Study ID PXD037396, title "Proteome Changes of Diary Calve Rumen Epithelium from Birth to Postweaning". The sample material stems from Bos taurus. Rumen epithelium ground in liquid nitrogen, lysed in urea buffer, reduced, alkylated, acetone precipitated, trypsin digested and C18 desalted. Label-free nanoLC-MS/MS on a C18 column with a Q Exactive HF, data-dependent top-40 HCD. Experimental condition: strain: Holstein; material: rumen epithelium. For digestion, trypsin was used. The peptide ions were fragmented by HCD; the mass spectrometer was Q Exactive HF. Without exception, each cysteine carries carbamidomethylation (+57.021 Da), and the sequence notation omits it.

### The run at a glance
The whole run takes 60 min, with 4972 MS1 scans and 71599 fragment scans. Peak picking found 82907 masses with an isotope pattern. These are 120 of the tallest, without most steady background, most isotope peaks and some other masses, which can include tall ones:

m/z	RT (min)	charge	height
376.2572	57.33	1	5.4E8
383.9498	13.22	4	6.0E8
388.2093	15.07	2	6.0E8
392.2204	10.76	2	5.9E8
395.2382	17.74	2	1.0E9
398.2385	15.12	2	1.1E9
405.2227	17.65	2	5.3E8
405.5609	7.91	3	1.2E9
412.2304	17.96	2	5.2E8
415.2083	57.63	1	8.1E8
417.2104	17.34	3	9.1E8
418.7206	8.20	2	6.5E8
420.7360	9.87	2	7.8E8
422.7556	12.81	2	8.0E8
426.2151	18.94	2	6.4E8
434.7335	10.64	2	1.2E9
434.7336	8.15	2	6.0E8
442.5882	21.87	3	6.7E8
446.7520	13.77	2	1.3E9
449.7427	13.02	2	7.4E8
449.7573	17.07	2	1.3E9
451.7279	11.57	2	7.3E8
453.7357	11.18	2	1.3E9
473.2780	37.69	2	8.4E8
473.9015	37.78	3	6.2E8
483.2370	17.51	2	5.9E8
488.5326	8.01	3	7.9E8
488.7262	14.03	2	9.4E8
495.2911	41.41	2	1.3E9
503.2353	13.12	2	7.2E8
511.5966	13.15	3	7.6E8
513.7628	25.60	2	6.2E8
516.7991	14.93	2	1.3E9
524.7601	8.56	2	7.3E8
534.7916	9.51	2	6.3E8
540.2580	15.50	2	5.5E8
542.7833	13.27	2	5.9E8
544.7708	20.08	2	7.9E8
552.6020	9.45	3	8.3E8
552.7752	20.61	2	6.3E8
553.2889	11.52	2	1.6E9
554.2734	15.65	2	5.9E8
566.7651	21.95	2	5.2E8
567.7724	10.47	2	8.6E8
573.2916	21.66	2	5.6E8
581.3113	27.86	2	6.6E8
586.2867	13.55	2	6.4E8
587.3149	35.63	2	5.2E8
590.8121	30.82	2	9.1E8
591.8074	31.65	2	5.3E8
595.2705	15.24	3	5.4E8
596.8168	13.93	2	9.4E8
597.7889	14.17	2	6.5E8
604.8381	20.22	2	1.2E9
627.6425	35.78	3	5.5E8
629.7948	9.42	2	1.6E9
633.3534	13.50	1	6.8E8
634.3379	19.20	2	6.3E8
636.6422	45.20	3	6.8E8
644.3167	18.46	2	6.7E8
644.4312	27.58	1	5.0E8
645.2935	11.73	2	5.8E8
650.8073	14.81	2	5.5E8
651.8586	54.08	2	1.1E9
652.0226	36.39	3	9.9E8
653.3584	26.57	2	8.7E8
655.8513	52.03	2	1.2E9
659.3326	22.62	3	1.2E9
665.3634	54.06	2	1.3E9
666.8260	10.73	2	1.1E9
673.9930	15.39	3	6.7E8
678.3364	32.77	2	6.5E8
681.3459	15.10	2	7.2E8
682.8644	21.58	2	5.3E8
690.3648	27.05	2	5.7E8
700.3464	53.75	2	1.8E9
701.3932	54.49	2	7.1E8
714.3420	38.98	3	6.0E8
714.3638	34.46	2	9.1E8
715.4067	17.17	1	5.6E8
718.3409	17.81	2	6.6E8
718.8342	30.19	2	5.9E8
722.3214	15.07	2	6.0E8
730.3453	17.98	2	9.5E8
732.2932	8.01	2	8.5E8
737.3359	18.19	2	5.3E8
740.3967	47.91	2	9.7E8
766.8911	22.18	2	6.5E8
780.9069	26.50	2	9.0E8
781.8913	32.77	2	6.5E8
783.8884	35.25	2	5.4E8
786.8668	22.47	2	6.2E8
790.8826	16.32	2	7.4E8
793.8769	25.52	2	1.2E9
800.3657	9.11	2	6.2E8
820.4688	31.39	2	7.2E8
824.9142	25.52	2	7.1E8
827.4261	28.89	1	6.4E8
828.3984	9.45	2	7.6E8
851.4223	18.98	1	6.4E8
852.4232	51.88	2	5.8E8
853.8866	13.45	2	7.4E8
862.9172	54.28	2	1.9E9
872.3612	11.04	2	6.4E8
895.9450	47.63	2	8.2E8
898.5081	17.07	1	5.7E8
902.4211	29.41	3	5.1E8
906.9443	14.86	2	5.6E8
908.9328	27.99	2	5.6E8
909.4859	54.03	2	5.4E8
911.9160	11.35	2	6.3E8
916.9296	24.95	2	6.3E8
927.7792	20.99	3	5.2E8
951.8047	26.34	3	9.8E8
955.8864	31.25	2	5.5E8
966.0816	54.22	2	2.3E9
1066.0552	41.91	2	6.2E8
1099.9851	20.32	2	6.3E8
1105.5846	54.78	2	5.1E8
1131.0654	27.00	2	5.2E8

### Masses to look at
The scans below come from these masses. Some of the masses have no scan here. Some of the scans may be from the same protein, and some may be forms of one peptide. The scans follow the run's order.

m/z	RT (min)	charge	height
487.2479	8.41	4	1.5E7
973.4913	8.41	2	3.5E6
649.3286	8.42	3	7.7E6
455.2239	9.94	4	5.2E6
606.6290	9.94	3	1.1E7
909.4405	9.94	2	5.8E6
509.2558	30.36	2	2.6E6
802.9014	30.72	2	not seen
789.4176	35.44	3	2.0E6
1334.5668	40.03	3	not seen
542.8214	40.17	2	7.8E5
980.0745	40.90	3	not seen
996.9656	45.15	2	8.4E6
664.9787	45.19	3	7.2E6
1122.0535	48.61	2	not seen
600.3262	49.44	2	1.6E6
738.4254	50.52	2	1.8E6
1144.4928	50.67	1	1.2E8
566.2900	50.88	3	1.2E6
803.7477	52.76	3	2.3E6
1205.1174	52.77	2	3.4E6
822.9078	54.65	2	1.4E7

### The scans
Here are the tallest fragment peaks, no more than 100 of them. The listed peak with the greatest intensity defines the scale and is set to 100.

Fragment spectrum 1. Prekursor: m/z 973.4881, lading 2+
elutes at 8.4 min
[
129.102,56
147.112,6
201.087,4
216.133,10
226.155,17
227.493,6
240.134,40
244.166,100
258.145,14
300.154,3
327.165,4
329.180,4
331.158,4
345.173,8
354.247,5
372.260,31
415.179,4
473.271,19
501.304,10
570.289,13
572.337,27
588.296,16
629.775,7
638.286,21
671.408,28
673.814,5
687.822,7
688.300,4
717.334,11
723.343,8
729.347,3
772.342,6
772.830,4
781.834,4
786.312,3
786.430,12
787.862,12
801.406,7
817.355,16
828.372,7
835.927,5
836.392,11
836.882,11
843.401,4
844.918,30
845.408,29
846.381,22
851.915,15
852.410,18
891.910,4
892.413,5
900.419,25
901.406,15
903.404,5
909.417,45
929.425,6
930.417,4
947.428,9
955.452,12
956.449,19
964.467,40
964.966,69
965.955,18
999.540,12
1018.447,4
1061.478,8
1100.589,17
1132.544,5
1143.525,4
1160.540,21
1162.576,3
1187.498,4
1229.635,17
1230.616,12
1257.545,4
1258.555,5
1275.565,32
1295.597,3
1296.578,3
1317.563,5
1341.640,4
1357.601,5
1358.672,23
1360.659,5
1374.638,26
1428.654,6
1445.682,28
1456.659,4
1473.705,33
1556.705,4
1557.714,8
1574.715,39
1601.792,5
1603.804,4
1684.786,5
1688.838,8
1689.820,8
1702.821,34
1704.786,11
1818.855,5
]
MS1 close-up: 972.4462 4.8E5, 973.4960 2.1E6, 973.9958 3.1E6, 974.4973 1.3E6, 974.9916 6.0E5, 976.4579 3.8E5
Fragment annotation:
* 147.112 = y1 +K
* 244.166 = y2 +P
* 372.260 = y3 +K
* 501.304 = y4 +E
* 572.337 = y5 +A
* 671.408 = y6 +V
* 786.430 = y7 +D
* 999.540 = y9 +NV
* 1100.589 = y10 +T
* 1229.635 = y11 +E
* 1358.672 = y12 +E
* 1473.705 = y13 +D
* 1601.792 = y14 +K
* 801.406 = y14++
* 1688.838 = y15 +S
* 844.918 = y15++
* 258.145 = b2 +KE
* 345.173 = b3 +S
* 473.271 = b4 +K
* 588.296 = b5 +D
* 717.334 = b6 +E
* 846.381 = b7 +E
* 947.428 = b8 +T
* 1061.478 = b9 +N
* 1160.540 = b10 +V
* 1275.565 = b11 +D
* 638.286 = b11++
* 1374.638 = b12 +V
* 687.822 = b12++
* 1445.682 = b13 +A
* 723.343 = b13++
* 1574.715 = b14 +E
* 787.862 = b14++
* 1702.821 = b15 +K
* 851.915 = b15++
* 900.419 = b16++ +P
* 129.102 = y1-H2O
* 226.155 = y2-H2O
* 354.247 = y3-H2O
* 1341.640 = y12-NH3
* 1456.659 = y13-NH3
* 835.927 = y15-H2O++
* 836.392 = y15-NH3++
* 240.134 = b2-H2O
* 327.165 = b3-H2O
* 570.289 = b5-H2O
* 828.372 = b7-H2O
* 929.425 = b8-H2O
* 930.417 = b8-NH3
* 1143.525 = b10-NH3
* 1257.545 = b11-H2O
* 1258.555 = b11-NH3
* 629.775 = b11-NH3++
* 1357.601 = b12-NH3
* 1428.654 = b13-NH3
* 1556.705 = b14-H2O
* 1557.714 = b14-NH3
* 1684.786 = b15-H2O
* 843.401 = b15-NH3++
* 891.910 = b16-NH3++
* 1132.544 = a10
* 964.467 = prec-H2O++
* 964.966 = prec-NH3++
* 201.087 = AE internal
* 216.133 = SK internal
* 300.154 = VAE internal
* 329.180 = AEK internal
* 331.158 = SKD internal
* 415.179 = DVAE internal
* 852.410 = b15++ isotope
* 892.413 = b16-NH3++ isotope
Possible identities:
#1 KESKDEETNVDVAEKPK (near certain)
From: Monocarboxylate transporter 1 (SLC16A1, Q3MHW6)

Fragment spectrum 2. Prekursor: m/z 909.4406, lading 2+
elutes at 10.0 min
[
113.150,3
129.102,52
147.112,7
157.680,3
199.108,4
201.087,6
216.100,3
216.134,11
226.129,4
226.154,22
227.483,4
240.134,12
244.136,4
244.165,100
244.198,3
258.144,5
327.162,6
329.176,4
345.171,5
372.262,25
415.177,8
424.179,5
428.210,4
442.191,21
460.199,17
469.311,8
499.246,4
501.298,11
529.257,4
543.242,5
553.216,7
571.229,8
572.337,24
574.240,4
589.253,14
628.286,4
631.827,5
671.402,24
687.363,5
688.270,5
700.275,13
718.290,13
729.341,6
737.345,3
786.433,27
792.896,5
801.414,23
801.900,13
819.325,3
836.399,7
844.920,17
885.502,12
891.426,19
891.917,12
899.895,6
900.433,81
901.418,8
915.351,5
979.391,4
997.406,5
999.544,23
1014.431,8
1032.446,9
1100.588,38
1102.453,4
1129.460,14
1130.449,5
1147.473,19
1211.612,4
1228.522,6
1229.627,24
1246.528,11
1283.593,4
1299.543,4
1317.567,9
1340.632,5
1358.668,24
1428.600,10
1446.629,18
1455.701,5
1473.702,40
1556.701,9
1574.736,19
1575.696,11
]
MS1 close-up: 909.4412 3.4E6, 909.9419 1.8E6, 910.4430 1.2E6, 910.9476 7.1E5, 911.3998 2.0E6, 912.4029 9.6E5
Compared with scan 1, this peptide measures about 128.10 Da lighter. Shared peaks include that scan's y7, y9, y10, y11, y12, y13, y14++ and y15++. Moved by the same mass: that scan's b4 to 345.171 (b3 here), b5 to 460.199 (b4 here), b6 to 589.253 (b5 here), b7 to 718.290 (b6 here), b8 to 819.325 (b7 here).
Fragment annotation:
* 147.112 = y1 +K
* 244.165 = y2 +P
* 372.262 = y3 +K
* 501.298 = y4 +E
* 572.337 = y5 +A
* 671.402 = y6 +V
* 786.433 = y7 +D
* 885.502 = y8 +V
* 999.544 = y9 +N
* 1100.588 = y10 +T
* 1229.627 = y11 +E
* 1358.668 = y12 +E
* 1473.702 = y13 +D
* 737.345 = y13++
* 801.414 = y14++ +K
* 844.920 = y15++ +S
* 345.171 = b3 +ESK
* 460.199 = b4 +D
* 589.253 = b5 +E
* 718.290 = b6 +E
* 819.325 = b7 +T
* 1032.446 = b9 +NV
* 1147.473 = b10 +D
* 574.240 = b10++
* 1246.528 = b11 +V
* 1317.567 = b12 +A
* 1446.629 = b13 +E
* 1574.736 = b14 +K
* 836.399 = b15++ +P
* 129.102 = y1-H2O
* 226.154 = y2-H2O
* 1211.612 = y11-H2O
* 1455.701 = y13-H2O
* 792.896 = y14-NH3++
* 327.162 = b3-H2O
* 442.191 = b4-H2O
* 571.229 = b5-H2O
* 700.275 = b6-H2O
* 915.351 = b8-H2O
* 1014.431 = b9-H2O
* 1129.460 = b10-H2O
* 1130.449 = b10-NH3
* 1228.522 = b11-H2O
* 1428.600 = b13-H2O
* 1556.701 = b14-H2O
* 900.433 = prec-H2O++
* 201.087 = AE internal
* 216.134 = SK internal
* 240.134 = EK-H2O internal
* 258.144 = EK internal
* 428.210 = NVDV internal
Possible identities:
#1 ESKDEETNVDVAEKPK (near certain)
From: Monocarboxylate transporter 1 (SLC16A1, Q3MHW6)

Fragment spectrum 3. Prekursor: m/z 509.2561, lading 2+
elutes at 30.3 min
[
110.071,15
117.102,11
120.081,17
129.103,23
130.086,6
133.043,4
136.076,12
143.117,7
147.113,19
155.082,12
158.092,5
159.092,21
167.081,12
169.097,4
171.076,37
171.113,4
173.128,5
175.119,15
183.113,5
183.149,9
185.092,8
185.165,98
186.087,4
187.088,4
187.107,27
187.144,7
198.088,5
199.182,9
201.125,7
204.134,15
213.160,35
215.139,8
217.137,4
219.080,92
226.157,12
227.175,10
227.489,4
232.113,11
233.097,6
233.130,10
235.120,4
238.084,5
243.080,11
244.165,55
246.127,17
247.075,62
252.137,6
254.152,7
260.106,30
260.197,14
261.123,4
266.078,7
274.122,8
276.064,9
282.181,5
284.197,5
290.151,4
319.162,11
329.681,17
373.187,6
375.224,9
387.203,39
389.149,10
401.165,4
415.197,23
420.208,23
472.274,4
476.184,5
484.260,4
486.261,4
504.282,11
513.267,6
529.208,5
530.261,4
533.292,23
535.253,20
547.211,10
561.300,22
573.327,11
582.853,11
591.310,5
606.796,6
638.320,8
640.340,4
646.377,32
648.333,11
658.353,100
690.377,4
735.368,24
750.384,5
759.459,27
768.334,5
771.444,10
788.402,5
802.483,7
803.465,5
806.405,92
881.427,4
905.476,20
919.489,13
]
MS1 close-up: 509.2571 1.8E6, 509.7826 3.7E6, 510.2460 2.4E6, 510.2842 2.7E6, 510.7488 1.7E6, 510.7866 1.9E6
Fragment annotation:
* 147.113 = y1 +K
* 244.165 = y2 +P
* 504.282 = y4 +PY
* 561.300 = y5 +G
* 658.353 = y6 +P
* 329.681 = y6++
* 771.444 = y7 +L
* 247.075 = b2 +DM
* 129.103 = y1-H2O
* 130.086 = y1-NH3
* 226.157 = y2-H2O
* 219.080 = a2
* 415.197 = PGPY internal
* 136.076 = immonium Y
Possible identities:
#1 DMLPGPYPK (near certain)
From: NADH dehydrogenase [ubiquinone] 1 beta subcomplex subunit 8, mitochondrial (NDUFB8, Q02372)

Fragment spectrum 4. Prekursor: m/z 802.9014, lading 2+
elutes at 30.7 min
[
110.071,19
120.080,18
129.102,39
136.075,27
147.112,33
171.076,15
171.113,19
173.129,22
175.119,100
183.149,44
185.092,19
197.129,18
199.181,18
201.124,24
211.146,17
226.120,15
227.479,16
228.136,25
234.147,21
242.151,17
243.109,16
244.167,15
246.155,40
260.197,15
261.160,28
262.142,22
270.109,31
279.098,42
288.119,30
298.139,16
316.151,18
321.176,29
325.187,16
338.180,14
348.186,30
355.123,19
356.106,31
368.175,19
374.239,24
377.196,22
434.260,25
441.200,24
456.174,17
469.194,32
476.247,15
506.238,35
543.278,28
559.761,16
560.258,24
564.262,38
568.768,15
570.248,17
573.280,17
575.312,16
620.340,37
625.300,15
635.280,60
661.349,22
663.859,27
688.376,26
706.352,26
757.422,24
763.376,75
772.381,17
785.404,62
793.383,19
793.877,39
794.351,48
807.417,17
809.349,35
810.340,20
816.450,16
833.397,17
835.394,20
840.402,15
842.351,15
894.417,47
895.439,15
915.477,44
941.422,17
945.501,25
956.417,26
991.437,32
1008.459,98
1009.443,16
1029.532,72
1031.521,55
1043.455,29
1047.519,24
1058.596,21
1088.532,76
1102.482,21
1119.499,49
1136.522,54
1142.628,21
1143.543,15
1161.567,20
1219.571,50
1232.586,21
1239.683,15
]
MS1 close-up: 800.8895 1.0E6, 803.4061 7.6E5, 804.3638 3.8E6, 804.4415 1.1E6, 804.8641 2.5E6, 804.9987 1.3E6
Fragment annotation:
* 147.112 = y1 +K
* 234.147 = y2 +S
* 321.176 = y3 +S
* 434.260 = y4 +L
* 757.422 = y7 +SHV
* 915.477 = y9 +SA
* 1029.532 = y10 +N
* 1142.628 = y11 +I
* 1239.683 = y12 +P
* 620.340 = y12++
* 663.859 = y13++ +S
* 279.098 = b2 +YD
* 129.102 = y1-H2O
* 110.071 = immonium H
* 136.075 = immonium Y
Possible identities:
#1 YDSPINSASHVLSSK (near certain)
From: Actin binding LIM protein 1 (ABLIM1, A0A3Q1MQ81)

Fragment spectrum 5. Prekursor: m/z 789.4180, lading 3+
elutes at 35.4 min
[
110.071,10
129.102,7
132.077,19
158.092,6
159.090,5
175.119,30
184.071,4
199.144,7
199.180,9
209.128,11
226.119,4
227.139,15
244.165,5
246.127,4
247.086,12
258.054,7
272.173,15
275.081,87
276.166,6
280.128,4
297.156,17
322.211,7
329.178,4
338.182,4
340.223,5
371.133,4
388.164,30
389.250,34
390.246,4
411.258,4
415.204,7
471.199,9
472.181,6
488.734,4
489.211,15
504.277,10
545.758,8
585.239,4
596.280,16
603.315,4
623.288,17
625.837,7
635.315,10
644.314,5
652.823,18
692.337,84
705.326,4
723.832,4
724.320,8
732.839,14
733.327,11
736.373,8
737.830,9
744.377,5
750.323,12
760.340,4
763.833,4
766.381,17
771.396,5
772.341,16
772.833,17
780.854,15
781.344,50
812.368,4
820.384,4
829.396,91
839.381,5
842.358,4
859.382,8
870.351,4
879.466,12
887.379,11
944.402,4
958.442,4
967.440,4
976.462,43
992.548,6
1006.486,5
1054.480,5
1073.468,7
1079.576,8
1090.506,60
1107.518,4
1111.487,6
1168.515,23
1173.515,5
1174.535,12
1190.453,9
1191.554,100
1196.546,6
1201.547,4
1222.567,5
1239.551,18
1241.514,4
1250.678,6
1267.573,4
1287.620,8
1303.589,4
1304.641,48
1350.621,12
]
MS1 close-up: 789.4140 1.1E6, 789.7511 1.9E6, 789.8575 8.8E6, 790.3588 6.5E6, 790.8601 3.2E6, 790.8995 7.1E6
Fragment annotation:
* 175.119 = y1 +R
* 603.315 = y5
* 766.381 = y6 +Y
* 879.466 = y7 +I
* 992.548 = y8 +L
* 1079.576 = y9 +S
* 744.377 = b13++
* 158.092 = y1-NH3
* 272.173 = a2
* 110.071 = immonium H
* 159.090 = immonium W
Possible identities:
#1 WLQHKPGQSPQSLIYQVSNR (very likely)
From: Ig-like domain-containing protein (A0A3Q1LZJ8)
Probably co-isolated: NCLTNFHGMDLTR [z=2] - b2 275.081, y2 276.166, b3 388.164, y3 389.250, b4 489.211, y4 504.277, y5 635.315, y6 692.337, b6 750.323, y7 829.396, b7 887.379, b8 944.402, y8 976.462, y9 1090.506, y10 1191.554, y11 1304.641

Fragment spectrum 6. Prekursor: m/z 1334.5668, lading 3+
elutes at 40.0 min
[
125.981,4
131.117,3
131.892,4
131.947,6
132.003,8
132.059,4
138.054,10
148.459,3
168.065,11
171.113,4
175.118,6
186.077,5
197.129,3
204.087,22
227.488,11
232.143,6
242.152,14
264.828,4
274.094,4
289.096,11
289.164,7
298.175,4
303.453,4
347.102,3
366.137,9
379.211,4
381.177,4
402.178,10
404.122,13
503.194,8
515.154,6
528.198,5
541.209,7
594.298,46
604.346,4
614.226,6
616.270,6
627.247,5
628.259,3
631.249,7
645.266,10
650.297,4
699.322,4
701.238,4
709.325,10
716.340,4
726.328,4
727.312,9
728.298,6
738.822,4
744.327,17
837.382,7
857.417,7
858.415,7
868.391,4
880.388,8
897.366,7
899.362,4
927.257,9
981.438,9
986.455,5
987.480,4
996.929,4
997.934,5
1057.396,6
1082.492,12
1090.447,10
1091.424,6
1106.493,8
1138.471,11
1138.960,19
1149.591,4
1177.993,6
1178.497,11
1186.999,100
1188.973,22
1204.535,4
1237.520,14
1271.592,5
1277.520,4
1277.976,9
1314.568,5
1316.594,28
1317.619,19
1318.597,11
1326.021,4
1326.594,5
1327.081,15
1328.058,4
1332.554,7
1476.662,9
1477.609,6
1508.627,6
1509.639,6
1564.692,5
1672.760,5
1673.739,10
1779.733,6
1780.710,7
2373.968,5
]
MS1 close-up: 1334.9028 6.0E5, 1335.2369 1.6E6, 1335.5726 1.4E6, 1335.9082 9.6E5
Fragment annotation:
* 175.118 = y1 +R
* 232.143 = y2 +G
* 379.211 = y3 +F
* 594.298 = y5 +TN
* 709.325 = y6 +N[Deamidated]
* 880.388 = y9 +GGG
* 981.438 = y10 +T
* 1082.492 = y11 +T
* 1316.594 = y13 +PH
* 738.822 = y14++ +C
* 1672.760 = y16 +PV
* 996.929 = y18++ +CC
* 1138.471 = y21++ +PGE
* 1186.999 = y22++ +P
* 1237.520 = y23++ +T
* 1508.627 = y28++
* 242.152 = b2 +IQ
* 402.178 = b3 +C
* 645.266 = b5 +QD
* 744.327 = b6 +V
* 857.417 = b7 +L
* 986.455 = b8 +E
* 1332.554 = b11 +CAD
* 650.297 = y13-NH3++
* 1177.993 = y22-H2O++
* 1178.497 = y22-NH3++
* 1326.594 = y25-H2O++
* 1327.081 = y25-NH3++
* 627.247 = b5-H2O
* 726.328 = b6-H2O
* 727.312 = b6-NH3
* 1314.568 = b11-H2O
* 716.340 = a6
* 197.129 = PV internal
* 289.096 = QC internal
* 298.175 = PVT internal
* 347.102 = CAD internal
* 381.177 = PPGE internal
* 404.122 = CQD internal
* 503.194 = CQDV internal
* 541.209 = PPGEC internal
* 701.238 = PPGECC internal
Possible identities:
#1 IQCQDVLECADPVTPPGECCPVCPHTTGGGN[Deamidated]TNFGR (very likely)
From: Collagen type V alpha 2 chain (COL5A2, F1N2Y2)

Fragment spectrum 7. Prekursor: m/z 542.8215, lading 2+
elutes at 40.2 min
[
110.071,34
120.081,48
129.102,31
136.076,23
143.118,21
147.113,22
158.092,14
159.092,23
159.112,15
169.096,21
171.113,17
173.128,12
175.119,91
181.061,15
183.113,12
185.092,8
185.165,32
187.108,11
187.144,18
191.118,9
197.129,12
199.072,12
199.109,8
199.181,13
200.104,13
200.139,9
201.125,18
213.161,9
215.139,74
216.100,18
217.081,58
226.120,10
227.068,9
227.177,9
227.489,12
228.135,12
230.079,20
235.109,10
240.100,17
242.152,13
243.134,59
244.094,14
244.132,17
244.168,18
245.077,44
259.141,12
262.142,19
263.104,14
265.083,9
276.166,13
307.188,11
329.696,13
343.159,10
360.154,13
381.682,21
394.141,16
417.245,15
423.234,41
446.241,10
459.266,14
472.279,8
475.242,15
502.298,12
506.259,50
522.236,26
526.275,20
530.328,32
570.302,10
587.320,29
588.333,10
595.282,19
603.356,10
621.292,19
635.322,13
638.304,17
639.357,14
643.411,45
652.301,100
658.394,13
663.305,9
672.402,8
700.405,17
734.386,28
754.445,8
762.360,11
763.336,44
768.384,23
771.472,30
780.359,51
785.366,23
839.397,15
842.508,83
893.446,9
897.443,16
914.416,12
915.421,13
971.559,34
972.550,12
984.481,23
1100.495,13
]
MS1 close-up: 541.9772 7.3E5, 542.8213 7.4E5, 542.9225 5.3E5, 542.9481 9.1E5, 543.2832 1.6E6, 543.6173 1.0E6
Fragment annotation:
* 175.119 = y1 +R
* 417.245 = y3 +LE
* 530.328 = y4 +L
* 643.411 = y5 +L
* 771.472 = y6 +Q
* 842.508 = y7 +A
* 971.559 = y8 +E
* 243.134 = b2 +LE
* 158.092 = y1-NH3
* 754.445 = y6-NH3
* 215.139 = a2
Possible identities:
#1 LEAQLLLER (near certain)
From: Signal transducing adaptor family member 2 (STAP2, A0A3Q1M2I8)
Probably co-isolated: VIKDFMIQGGDFTR [z=3] - b2 213.161, y2 276.166, y3 423.234, y5 595.282, y6 652.301, b6 734.386, y7 780.359, y8 893.446

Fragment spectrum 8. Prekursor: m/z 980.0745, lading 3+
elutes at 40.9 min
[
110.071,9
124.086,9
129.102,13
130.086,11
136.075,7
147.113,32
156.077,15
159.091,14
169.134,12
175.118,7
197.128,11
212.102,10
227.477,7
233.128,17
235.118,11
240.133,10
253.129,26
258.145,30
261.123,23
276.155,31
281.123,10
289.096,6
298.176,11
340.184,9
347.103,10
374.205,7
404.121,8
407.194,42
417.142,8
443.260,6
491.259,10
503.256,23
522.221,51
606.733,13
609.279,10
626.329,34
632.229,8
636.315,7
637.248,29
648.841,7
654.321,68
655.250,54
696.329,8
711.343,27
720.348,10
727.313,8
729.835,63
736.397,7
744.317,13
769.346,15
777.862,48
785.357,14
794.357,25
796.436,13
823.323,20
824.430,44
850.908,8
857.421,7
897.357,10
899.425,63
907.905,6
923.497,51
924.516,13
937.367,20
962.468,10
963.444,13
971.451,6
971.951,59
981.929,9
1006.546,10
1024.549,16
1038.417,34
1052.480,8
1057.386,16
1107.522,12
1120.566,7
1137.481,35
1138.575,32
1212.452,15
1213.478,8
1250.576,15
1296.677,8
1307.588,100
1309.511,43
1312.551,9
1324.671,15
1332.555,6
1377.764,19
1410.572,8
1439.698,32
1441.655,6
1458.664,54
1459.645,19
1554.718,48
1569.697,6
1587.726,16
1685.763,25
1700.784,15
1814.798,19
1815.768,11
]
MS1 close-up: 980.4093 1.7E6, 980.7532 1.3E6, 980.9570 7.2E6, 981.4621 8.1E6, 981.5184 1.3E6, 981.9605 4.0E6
Compared with scan 6, the neutral mass is about 1063.48 Da lighter. Shared peaks include that scan's b7 and b11. Moved by the same mass, divided by the ion's charge: scan 6's y16 to 609.279 (y5 here), y21++ to 606.733 (y10++ here), y22++ to 655.250 (y11++ here).
Fragment annotation:
* 156.077 = y1 +H
* 253.129 = y2 +P
* 609.279 = y5 +PVC
* 1212.452 = y10
* 606.733 = y10++
* 1309.511 = y11 +P
* 655.250 = y11++
* 1410.572 = y12 +T
* 857.421 = b7
* 1332.555 = b11
* 235.118 = y2-H2O
* 727.313 = b6-NH3
* 110.071 = immonium H
Possible identities:
#1 IQCQDVLECADPVTPPGECCPVCPH (very likely)
From: Collagen type V alpha 2 chain (COL5A2, F1N2Y2)

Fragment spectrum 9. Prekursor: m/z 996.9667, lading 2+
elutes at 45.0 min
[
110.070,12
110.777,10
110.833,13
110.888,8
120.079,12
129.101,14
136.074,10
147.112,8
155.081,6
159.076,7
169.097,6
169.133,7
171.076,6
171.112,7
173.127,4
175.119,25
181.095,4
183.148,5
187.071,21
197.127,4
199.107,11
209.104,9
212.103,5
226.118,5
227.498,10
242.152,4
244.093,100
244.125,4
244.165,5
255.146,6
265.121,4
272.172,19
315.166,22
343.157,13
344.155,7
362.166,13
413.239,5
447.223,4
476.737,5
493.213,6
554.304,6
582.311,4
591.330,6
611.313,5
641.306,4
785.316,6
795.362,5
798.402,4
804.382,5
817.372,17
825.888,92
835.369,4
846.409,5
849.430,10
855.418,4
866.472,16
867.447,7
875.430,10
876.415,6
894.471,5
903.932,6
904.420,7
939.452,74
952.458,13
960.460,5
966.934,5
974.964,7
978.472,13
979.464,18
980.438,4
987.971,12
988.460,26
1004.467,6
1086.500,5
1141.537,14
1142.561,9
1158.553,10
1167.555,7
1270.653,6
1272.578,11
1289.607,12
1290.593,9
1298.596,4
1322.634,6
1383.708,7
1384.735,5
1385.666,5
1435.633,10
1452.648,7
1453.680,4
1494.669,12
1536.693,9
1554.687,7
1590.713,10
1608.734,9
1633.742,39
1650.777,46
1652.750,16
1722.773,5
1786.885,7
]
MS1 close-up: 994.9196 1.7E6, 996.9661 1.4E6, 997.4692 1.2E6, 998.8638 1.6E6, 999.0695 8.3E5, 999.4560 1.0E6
Fragment annotation:
* 175.119 = y1 +R
* 272.172 = y2 +P
* 591.330 = y4 +YR
* 866.472 = y6 +FQ
* 1158.553 = y8 +YE
* 1289.607 = y9 +M
* 1452.648 = y10 +Y
* 1650.777 = y12 +PT
* 825.888 = y12++
* 875.430 = y13++ +V
* 903.932 = y14++ +G
* 939.452 = y15++ +A
* 187.071 = b2 +DA
* 244.093 = b3 +G
* 343.157 = b4 +V
* 835.369 = b8
* 255.146 = y2-NH3
* 849.430 = y6-NH3
* 978.472 = y7-NH3
* 1141.537 = y8-NH3
* 1272.578 = y9-NH3
* 1435.633 = y10-NH3
* 1536.693 = y11-NH3
* 1633.742 = y12-NH3
* 817.372 = y12-NH3++
* 980.438 = b9-H2O
* 159.076 = a2
* 315.166 = a4
* 987.971 = prec-H2O++
* 988.460 = prec-NH3++
* 169.133 = VP-CO internal
* 171.112 = PT-CO internal
* 181.095 = PT-H2O internal
* 197.127 = VP internal
* 199.107 = PT internal
* 493.213 = PTYM internal
* 785.316 = PTYMYE internal
* 120.079 = immonium F
* 136.074 = immonium Y
Possible identities:
#1 DAGVPTYMYEFQYRPR (near certain)
From: Carboxylic ester hydrolase (BREH1, F6RL89)

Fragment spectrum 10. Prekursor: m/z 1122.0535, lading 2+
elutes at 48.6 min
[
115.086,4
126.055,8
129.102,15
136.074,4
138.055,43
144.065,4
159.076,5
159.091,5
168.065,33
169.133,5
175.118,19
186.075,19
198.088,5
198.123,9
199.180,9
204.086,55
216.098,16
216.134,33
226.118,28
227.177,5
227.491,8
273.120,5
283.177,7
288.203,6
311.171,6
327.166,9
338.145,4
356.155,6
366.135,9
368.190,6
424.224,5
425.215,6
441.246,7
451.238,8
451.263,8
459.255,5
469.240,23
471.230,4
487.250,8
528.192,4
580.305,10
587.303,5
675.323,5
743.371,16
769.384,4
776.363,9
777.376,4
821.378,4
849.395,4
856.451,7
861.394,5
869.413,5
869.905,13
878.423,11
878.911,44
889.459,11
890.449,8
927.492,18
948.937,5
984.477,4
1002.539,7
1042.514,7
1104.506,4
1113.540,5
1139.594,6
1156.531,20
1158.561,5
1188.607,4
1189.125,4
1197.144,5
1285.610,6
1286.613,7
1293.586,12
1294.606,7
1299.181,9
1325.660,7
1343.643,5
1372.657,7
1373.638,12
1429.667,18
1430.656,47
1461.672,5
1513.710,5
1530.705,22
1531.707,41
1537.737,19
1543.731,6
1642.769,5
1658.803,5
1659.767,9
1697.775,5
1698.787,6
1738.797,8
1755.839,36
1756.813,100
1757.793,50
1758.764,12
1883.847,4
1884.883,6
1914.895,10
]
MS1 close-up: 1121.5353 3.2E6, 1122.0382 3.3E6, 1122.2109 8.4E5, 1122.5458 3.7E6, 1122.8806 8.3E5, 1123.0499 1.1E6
Fragment annotation:
* 175.118 = y1 +R
* 984.477 = y8
* 1156.531 = y10 +GD
* 1293.586 = y11 +H
* 1430.656 = y12 +H
* 1543.731 = y13 +L
* 587.303 = b6
* 1113.540 = prec-NH3++
Possible identities:
#1 SGDTLLLLHHGDFSAEEVFR (very likely)
From: TMEM43 protein (TMEM43, A6QQR5)
Probably co-isolated: GGTLGTPQTGSENDALYEYLR [z=2] - b3 216.098, y2 288.203, y3 451.263, b6 487.250, y4 580.305, y5 743.371, y6 856.451, y7 927.492, y8 1042.514, y10 1285.610, y12 1429.667, y13 1530.705

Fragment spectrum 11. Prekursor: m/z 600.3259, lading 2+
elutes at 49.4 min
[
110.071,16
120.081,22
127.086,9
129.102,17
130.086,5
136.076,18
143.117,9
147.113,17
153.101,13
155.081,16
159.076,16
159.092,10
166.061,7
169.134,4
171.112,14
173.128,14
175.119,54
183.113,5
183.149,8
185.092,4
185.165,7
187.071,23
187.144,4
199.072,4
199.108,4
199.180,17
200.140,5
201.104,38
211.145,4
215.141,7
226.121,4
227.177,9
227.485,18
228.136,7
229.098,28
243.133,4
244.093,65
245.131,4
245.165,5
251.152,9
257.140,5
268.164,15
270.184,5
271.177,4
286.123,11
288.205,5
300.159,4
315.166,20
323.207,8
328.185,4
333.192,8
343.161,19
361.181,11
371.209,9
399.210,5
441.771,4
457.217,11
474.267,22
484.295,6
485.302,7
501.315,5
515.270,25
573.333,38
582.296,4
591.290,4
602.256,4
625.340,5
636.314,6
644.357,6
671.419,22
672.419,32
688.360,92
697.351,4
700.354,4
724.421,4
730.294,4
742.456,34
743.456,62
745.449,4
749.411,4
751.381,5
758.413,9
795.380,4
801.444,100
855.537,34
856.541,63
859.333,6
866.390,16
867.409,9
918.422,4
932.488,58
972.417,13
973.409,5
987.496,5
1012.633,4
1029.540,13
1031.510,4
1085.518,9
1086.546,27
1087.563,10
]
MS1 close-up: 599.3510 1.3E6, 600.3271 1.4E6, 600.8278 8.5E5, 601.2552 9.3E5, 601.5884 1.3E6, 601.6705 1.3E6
Fragment annotation:
* 175.119 = y1 +R
* 361.181 = y3 +AD
* 474.267 = y4 +L
* 573.333 = y5 +V
* 688.360 = y6 +D
* 801.444 = y7 +L
* 932.488 = y8 +M
* 1029.540 = y9 +P
* 515.270 = y9++
* 1086.546 = y10 +G
* 171.112 = b2 +LG
* 268.164 = b3 +P
* 399.210 = b4 +M
* 153.101 = b2-H2O
* 143.117 = a2
* 371.209 = a4
* 286.123 = GPM internal
* 328.185 = LDV internal
Possible identities:
#1 LGPMLDVLADR (near certain)
From: Mannosyl-oligosaccharide glucosidase (MOGS, A0A3Q1M9D9)
Probably co-isolated: DAGVIAGLNVLR [z=2] - b2 187.071, b3 244.093, b4 343.161, y4 501.315, y6 671.419, y7 742.456, y8 855.537

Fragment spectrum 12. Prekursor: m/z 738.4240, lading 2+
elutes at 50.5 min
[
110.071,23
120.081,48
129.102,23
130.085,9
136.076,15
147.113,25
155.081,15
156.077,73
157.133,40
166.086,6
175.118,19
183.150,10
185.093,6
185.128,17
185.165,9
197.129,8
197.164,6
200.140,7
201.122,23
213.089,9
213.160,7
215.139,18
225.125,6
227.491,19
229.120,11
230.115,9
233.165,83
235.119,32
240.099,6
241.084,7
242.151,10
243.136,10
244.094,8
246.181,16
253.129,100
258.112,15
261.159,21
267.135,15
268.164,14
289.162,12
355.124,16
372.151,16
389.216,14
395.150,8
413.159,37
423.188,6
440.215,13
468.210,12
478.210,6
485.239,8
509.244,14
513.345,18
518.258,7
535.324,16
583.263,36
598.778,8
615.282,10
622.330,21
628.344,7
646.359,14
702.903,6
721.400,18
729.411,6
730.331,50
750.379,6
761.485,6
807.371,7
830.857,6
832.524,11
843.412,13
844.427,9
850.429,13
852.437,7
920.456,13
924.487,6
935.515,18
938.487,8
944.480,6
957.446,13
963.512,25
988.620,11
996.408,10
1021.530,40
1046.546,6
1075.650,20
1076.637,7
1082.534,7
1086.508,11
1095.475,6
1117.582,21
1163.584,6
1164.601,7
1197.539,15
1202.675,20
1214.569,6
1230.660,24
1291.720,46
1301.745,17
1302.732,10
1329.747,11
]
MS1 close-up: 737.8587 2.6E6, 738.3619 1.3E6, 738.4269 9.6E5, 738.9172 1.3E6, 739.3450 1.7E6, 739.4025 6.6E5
Fragment annotation:
* 147.113 = y1 +K
* 246.181 = y2 +V
* 761.485 = y7
* 832.524 = y8 +A
* 988.620 = y10 +GV
* 1075.650 = y11 +S
* 1291.720 = y13 +SE
* 646.359 = y13++
* 702.903 = y14++ +I
* 185.128 = b2 +AI
* 1117.582 = b12
* 1230.660 = b13 +L
* 1329.747 = b14 +V
* 129.102 = y1-H2O
* 130.085 = y1-NH3
* 157.133 = a2
* 1202.675 = a13
* 1301.745 = a14
* 729.411 = prec-H2O++
Possible identities:
#1 AISESGVALTSTLVK (very likely)
From: a variant or close relative of Carboxylic ester hydrolase (BREH1, F6RL89)

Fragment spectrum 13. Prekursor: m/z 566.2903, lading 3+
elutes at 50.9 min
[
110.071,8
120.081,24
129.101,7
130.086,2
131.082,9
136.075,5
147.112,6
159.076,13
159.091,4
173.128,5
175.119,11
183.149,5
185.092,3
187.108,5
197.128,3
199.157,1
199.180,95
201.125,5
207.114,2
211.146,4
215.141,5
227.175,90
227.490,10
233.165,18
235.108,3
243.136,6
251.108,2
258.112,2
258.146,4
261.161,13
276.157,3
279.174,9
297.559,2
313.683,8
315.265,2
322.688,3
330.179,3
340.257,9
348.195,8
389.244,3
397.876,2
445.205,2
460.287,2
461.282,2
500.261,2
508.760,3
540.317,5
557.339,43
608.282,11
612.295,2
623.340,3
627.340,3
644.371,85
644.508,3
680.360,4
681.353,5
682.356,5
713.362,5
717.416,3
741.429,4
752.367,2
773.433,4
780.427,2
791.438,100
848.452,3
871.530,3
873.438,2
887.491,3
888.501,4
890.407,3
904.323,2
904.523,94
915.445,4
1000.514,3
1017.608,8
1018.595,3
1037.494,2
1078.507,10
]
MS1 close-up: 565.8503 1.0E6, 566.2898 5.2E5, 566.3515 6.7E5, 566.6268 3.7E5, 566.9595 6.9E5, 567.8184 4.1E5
Fragment annotation:
* 147.112 = y1 +K
* 276.157 = y2 +E
* 389.244 = y3 +L
* 623.340 = y5 +SF
* 915.445 = y7 +YE
* 1078.507 = y8 +Y
* 608.282 = y9++ +H
* 713.362 = y11++ +PL
* 159.076 = b2 +SA
* 129.101 = y1-H2O
* 130.086 = y1-NH3
* 258.146 = y2-H2O
* 131.082 = a2
* 110.071 = immonium H
* 120.081 = immonium F
* 136.075 = immonium Y
Possible identities:
#1 SALPLHYYESFLEK (very likely)
From: Signal transducing adaptor family member 2 (STAP2, A0A3Q1M2I8)

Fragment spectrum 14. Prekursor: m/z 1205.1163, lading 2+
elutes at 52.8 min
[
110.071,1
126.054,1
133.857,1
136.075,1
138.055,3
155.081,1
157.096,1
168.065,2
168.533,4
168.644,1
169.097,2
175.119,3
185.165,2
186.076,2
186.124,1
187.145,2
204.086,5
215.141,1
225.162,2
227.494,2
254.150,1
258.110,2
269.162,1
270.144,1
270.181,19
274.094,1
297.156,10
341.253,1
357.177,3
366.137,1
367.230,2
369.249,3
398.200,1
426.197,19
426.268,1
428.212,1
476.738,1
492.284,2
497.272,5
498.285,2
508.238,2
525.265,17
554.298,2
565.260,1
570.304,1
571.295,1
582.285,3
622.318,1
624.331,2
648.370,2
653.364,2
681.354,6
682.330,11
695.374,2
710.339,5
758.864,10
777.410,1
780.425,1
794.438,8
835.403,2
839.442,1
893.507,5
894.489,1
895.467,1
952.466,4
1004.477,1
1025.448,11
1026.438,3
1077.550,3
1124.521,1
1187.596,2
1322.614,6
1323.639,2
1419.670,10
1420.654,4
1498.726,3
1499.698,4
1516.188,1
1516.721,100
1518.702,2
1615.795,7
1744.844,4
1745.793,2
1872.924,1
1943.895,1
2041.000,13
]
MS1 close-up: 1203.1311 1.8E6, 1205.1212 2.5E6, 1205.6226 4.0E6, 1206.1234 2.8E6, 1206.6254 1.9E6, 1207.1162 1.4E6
Fragment annotation:
* 175.119 = y1 +R
* 682.330 = y5
* 1025.448 = y8 +PMD
* 1124.521 = y9 +V
* 1322.614 = y11 +PT
* 1419.670 = y12 +P
* 710.339 = y12++
* 1516.721 = y13 +P
* 758.864 = y13++
* 1615.795 = y14 +V
* 1744.844 = y15 +E
* 2041.000 = y18 +PAQ
* 157.096 = b2 +GV
* 270.181 = b3 +I
* 369.249 = b4 +V
* 794.438 = b8
* 893.507 = b9 +V
* 1498.726 = y13-H2O
* 1499.698 = y13-NH3
* 648.370 = b7-NH3
* 777.410 = b8-NH3
* 341.253 = a4
* 169.097 = PA internal
* 258.110 = QE internal
* 297.156 = PAQ internal
* 357.177 = QEV internal
* 426.197 = PAQE internal
* 428.212 = AQEV internal
* 492.284 = PPPTV internal
* 525.265 = PAQEV internal
* 622.318 = PAQEVP internal
* 136.075 = immonium Y
Possible identities:
#1 GVIVPAQEVPPPTVPMDYSWAR (near certain)
From: ATP-citrate synthase (ACLY, Q32PF2)

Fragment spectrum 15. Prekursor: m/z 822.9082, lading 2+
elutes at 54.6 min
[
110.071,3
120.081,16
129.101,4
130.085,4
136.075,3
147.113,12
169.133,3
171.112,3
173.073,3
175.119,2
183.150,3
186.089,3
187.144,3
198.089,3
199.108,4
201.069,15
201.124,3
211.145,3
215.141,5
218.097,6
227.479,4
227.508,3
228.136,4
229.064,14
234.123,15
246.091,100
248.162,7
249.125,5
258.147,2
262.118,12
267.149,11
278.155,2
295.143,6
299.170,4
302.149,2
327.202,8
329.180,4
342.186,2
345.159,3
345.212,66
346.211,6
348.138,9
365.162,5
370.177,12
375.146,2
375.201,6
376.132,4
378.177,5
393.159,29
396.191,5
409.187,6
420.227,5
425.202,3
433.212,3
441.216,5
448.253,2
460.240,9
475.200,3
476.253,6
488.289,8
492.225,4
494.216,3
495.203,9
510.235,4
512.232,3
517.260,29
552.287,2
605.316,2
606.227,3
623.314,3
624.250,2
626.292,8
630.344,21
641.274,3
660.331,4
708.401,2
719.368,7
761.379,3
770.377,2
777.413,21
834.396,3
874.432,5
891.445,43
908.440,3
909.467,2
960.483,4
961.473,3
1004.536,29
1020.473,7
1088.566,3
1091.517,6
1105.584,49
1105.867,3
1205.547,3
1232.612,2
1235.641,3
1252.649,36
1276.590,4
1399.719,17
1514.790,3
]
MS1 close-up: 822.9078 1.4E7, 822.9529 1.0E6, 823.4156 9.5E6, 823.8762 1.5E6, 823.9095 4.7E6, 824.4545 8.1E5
Fragment annotation:
* 147.113 = y1 +K
* 248.162 = y2 +T
* 345.212 = y3 +P
* 460.240 = y4 +D
* 517.260 = y5 +G
* 630.344 = y6 +L
* 777.413 = y7 +F
* 891.445 = y8 +N
* 1004.536 = y9 +L
* 1105.584 = y10 +T
* 1252.649 = y11 +F
* 1399.719 = y12 +F
* 246.091 = b2 +MN
* 393.159 = b3 +F
* 641.274 = b5 +FT
* 129.101 = y1-H2O
* 130.085 = y1-NH3
* 327.202 = y3-H2O
* 874.432 = y8-NH3
* 1088.566 = y10-NH3
* 1235.641 = y11-NH3
* 229.064 = b2-NH3
* 375.146 = b3-H2O
* 376.132 = b3-NH3
* 624.250 = b5-NH3
* 218.097 = a2
* 365.162 = a3
* 171.112 = LG internal
* 199.108 = PT internal
* 228.136 = LN internal
* 234.123 = NF-CO internal
* 262.118 = NF internal
* 267.149 = FF-CO internal
* 295.143 = FF internal
* 329.180 = TLN internal
* 375.201 = LNF internal
* 378.177 = FFT-H2O internal
* 396.191 = FFT internal
* 409.187 = NFF internal
* 476.253 = FTLN internal
* 488.289 = LNFL internal
* 510.235 = NFFT internal
* 120.081 = immonium F
Possible identities:
#1 MNFFTLNFLGDPTK (near certain)
From: Carboxylic ester hydrolase (BREH1, F6RL89)

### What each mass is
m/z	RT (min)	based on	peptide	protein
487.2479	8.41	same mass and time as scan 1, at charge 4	KESKDEETNVDVAEKPK	SLC16A1
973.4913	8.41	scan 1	KESKDEETNVDVAEKPK	SLC16A1
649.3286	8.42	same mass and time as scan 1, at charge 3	KESKDEETNVDVAEKPK	SLC16A1
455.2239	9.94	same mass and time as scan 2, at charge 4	ESKDEETNVDVAEKPK	SLC16A1
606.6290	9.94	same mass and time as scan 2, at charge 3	ESKDEETNVDVAEKPK	SLC16A1
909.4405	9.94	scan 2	ESKDEETNVDVAEKPK	SLC16A1
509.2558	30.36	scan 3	DMLPGPYPK	NDUFB8
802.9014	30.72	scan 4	YDSPINSASHVLSSK	ABLIM1
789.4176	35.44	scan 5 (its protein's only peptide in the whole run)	WLQHKPGQSPQSLIYQVSNR	Ig-like domain-containing protein (A0A3Q1LZJ8) (rests on one peptide)
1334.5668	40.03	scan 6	IQCQDVLECADPVTPPGECCPVCPHTTGGGN[Deamidated]TNFGR	COL5A2
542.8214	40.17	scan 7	LEAQLLLER	STAP2
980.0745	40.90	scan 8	IQCQDVLECADPVTPPGECCPVCPH	COL5A2
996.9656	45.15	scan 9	DAGVPTYMYEFQYRPR	BREH1
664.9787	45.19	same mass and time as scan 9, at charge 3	DAGVPTYMYEFQYRPR	BREH1
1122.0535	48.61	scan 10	SGDTLLLLHHGDFSAEEVFR	TMEM43
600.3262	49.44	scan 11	LGPMLDVLADR	MOGS
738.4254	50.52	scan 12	AISESGVALTSTLVK	a variant or close relative of BREH1
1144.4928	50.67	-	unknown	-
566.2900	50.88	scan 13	SALPLHYYESFLEK	STAP2
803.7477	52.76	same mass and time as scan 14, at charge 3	GVIVPAQEVPPPTVPMDYSWAR	ACLY
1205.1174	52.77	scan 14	GVIVPAQEVPPPTVPMDYSWAR	ACLY
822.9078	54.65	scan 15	MNFFTLNFLGDPTK	BREH1

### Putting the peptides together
- Scans 1 and 2: 2 peptides of Monocarboxylate transporter 1 (SLC16A1, Q3MHW6). These scans cover residues 460-476 of its 501 residues.
- Scans 6 and 8: 2 peptides of Collagen type V alpha 2 chain (COL5A2, F1N2Y2). These scans cover residues 74-109 of its 1499 residues.
- Scans 7 and 13: 2 peptides of Signal transducing adaptor family member 2 (STAP2, A0A3Q1M2I8). These scans cover residues 15-28 and 160-168 of its 407 residues.
- Scans 9, 12 and 15: 3 peptides of Carboxylic ester hydrolase (BREH1, F6RL89) or of its close relatives.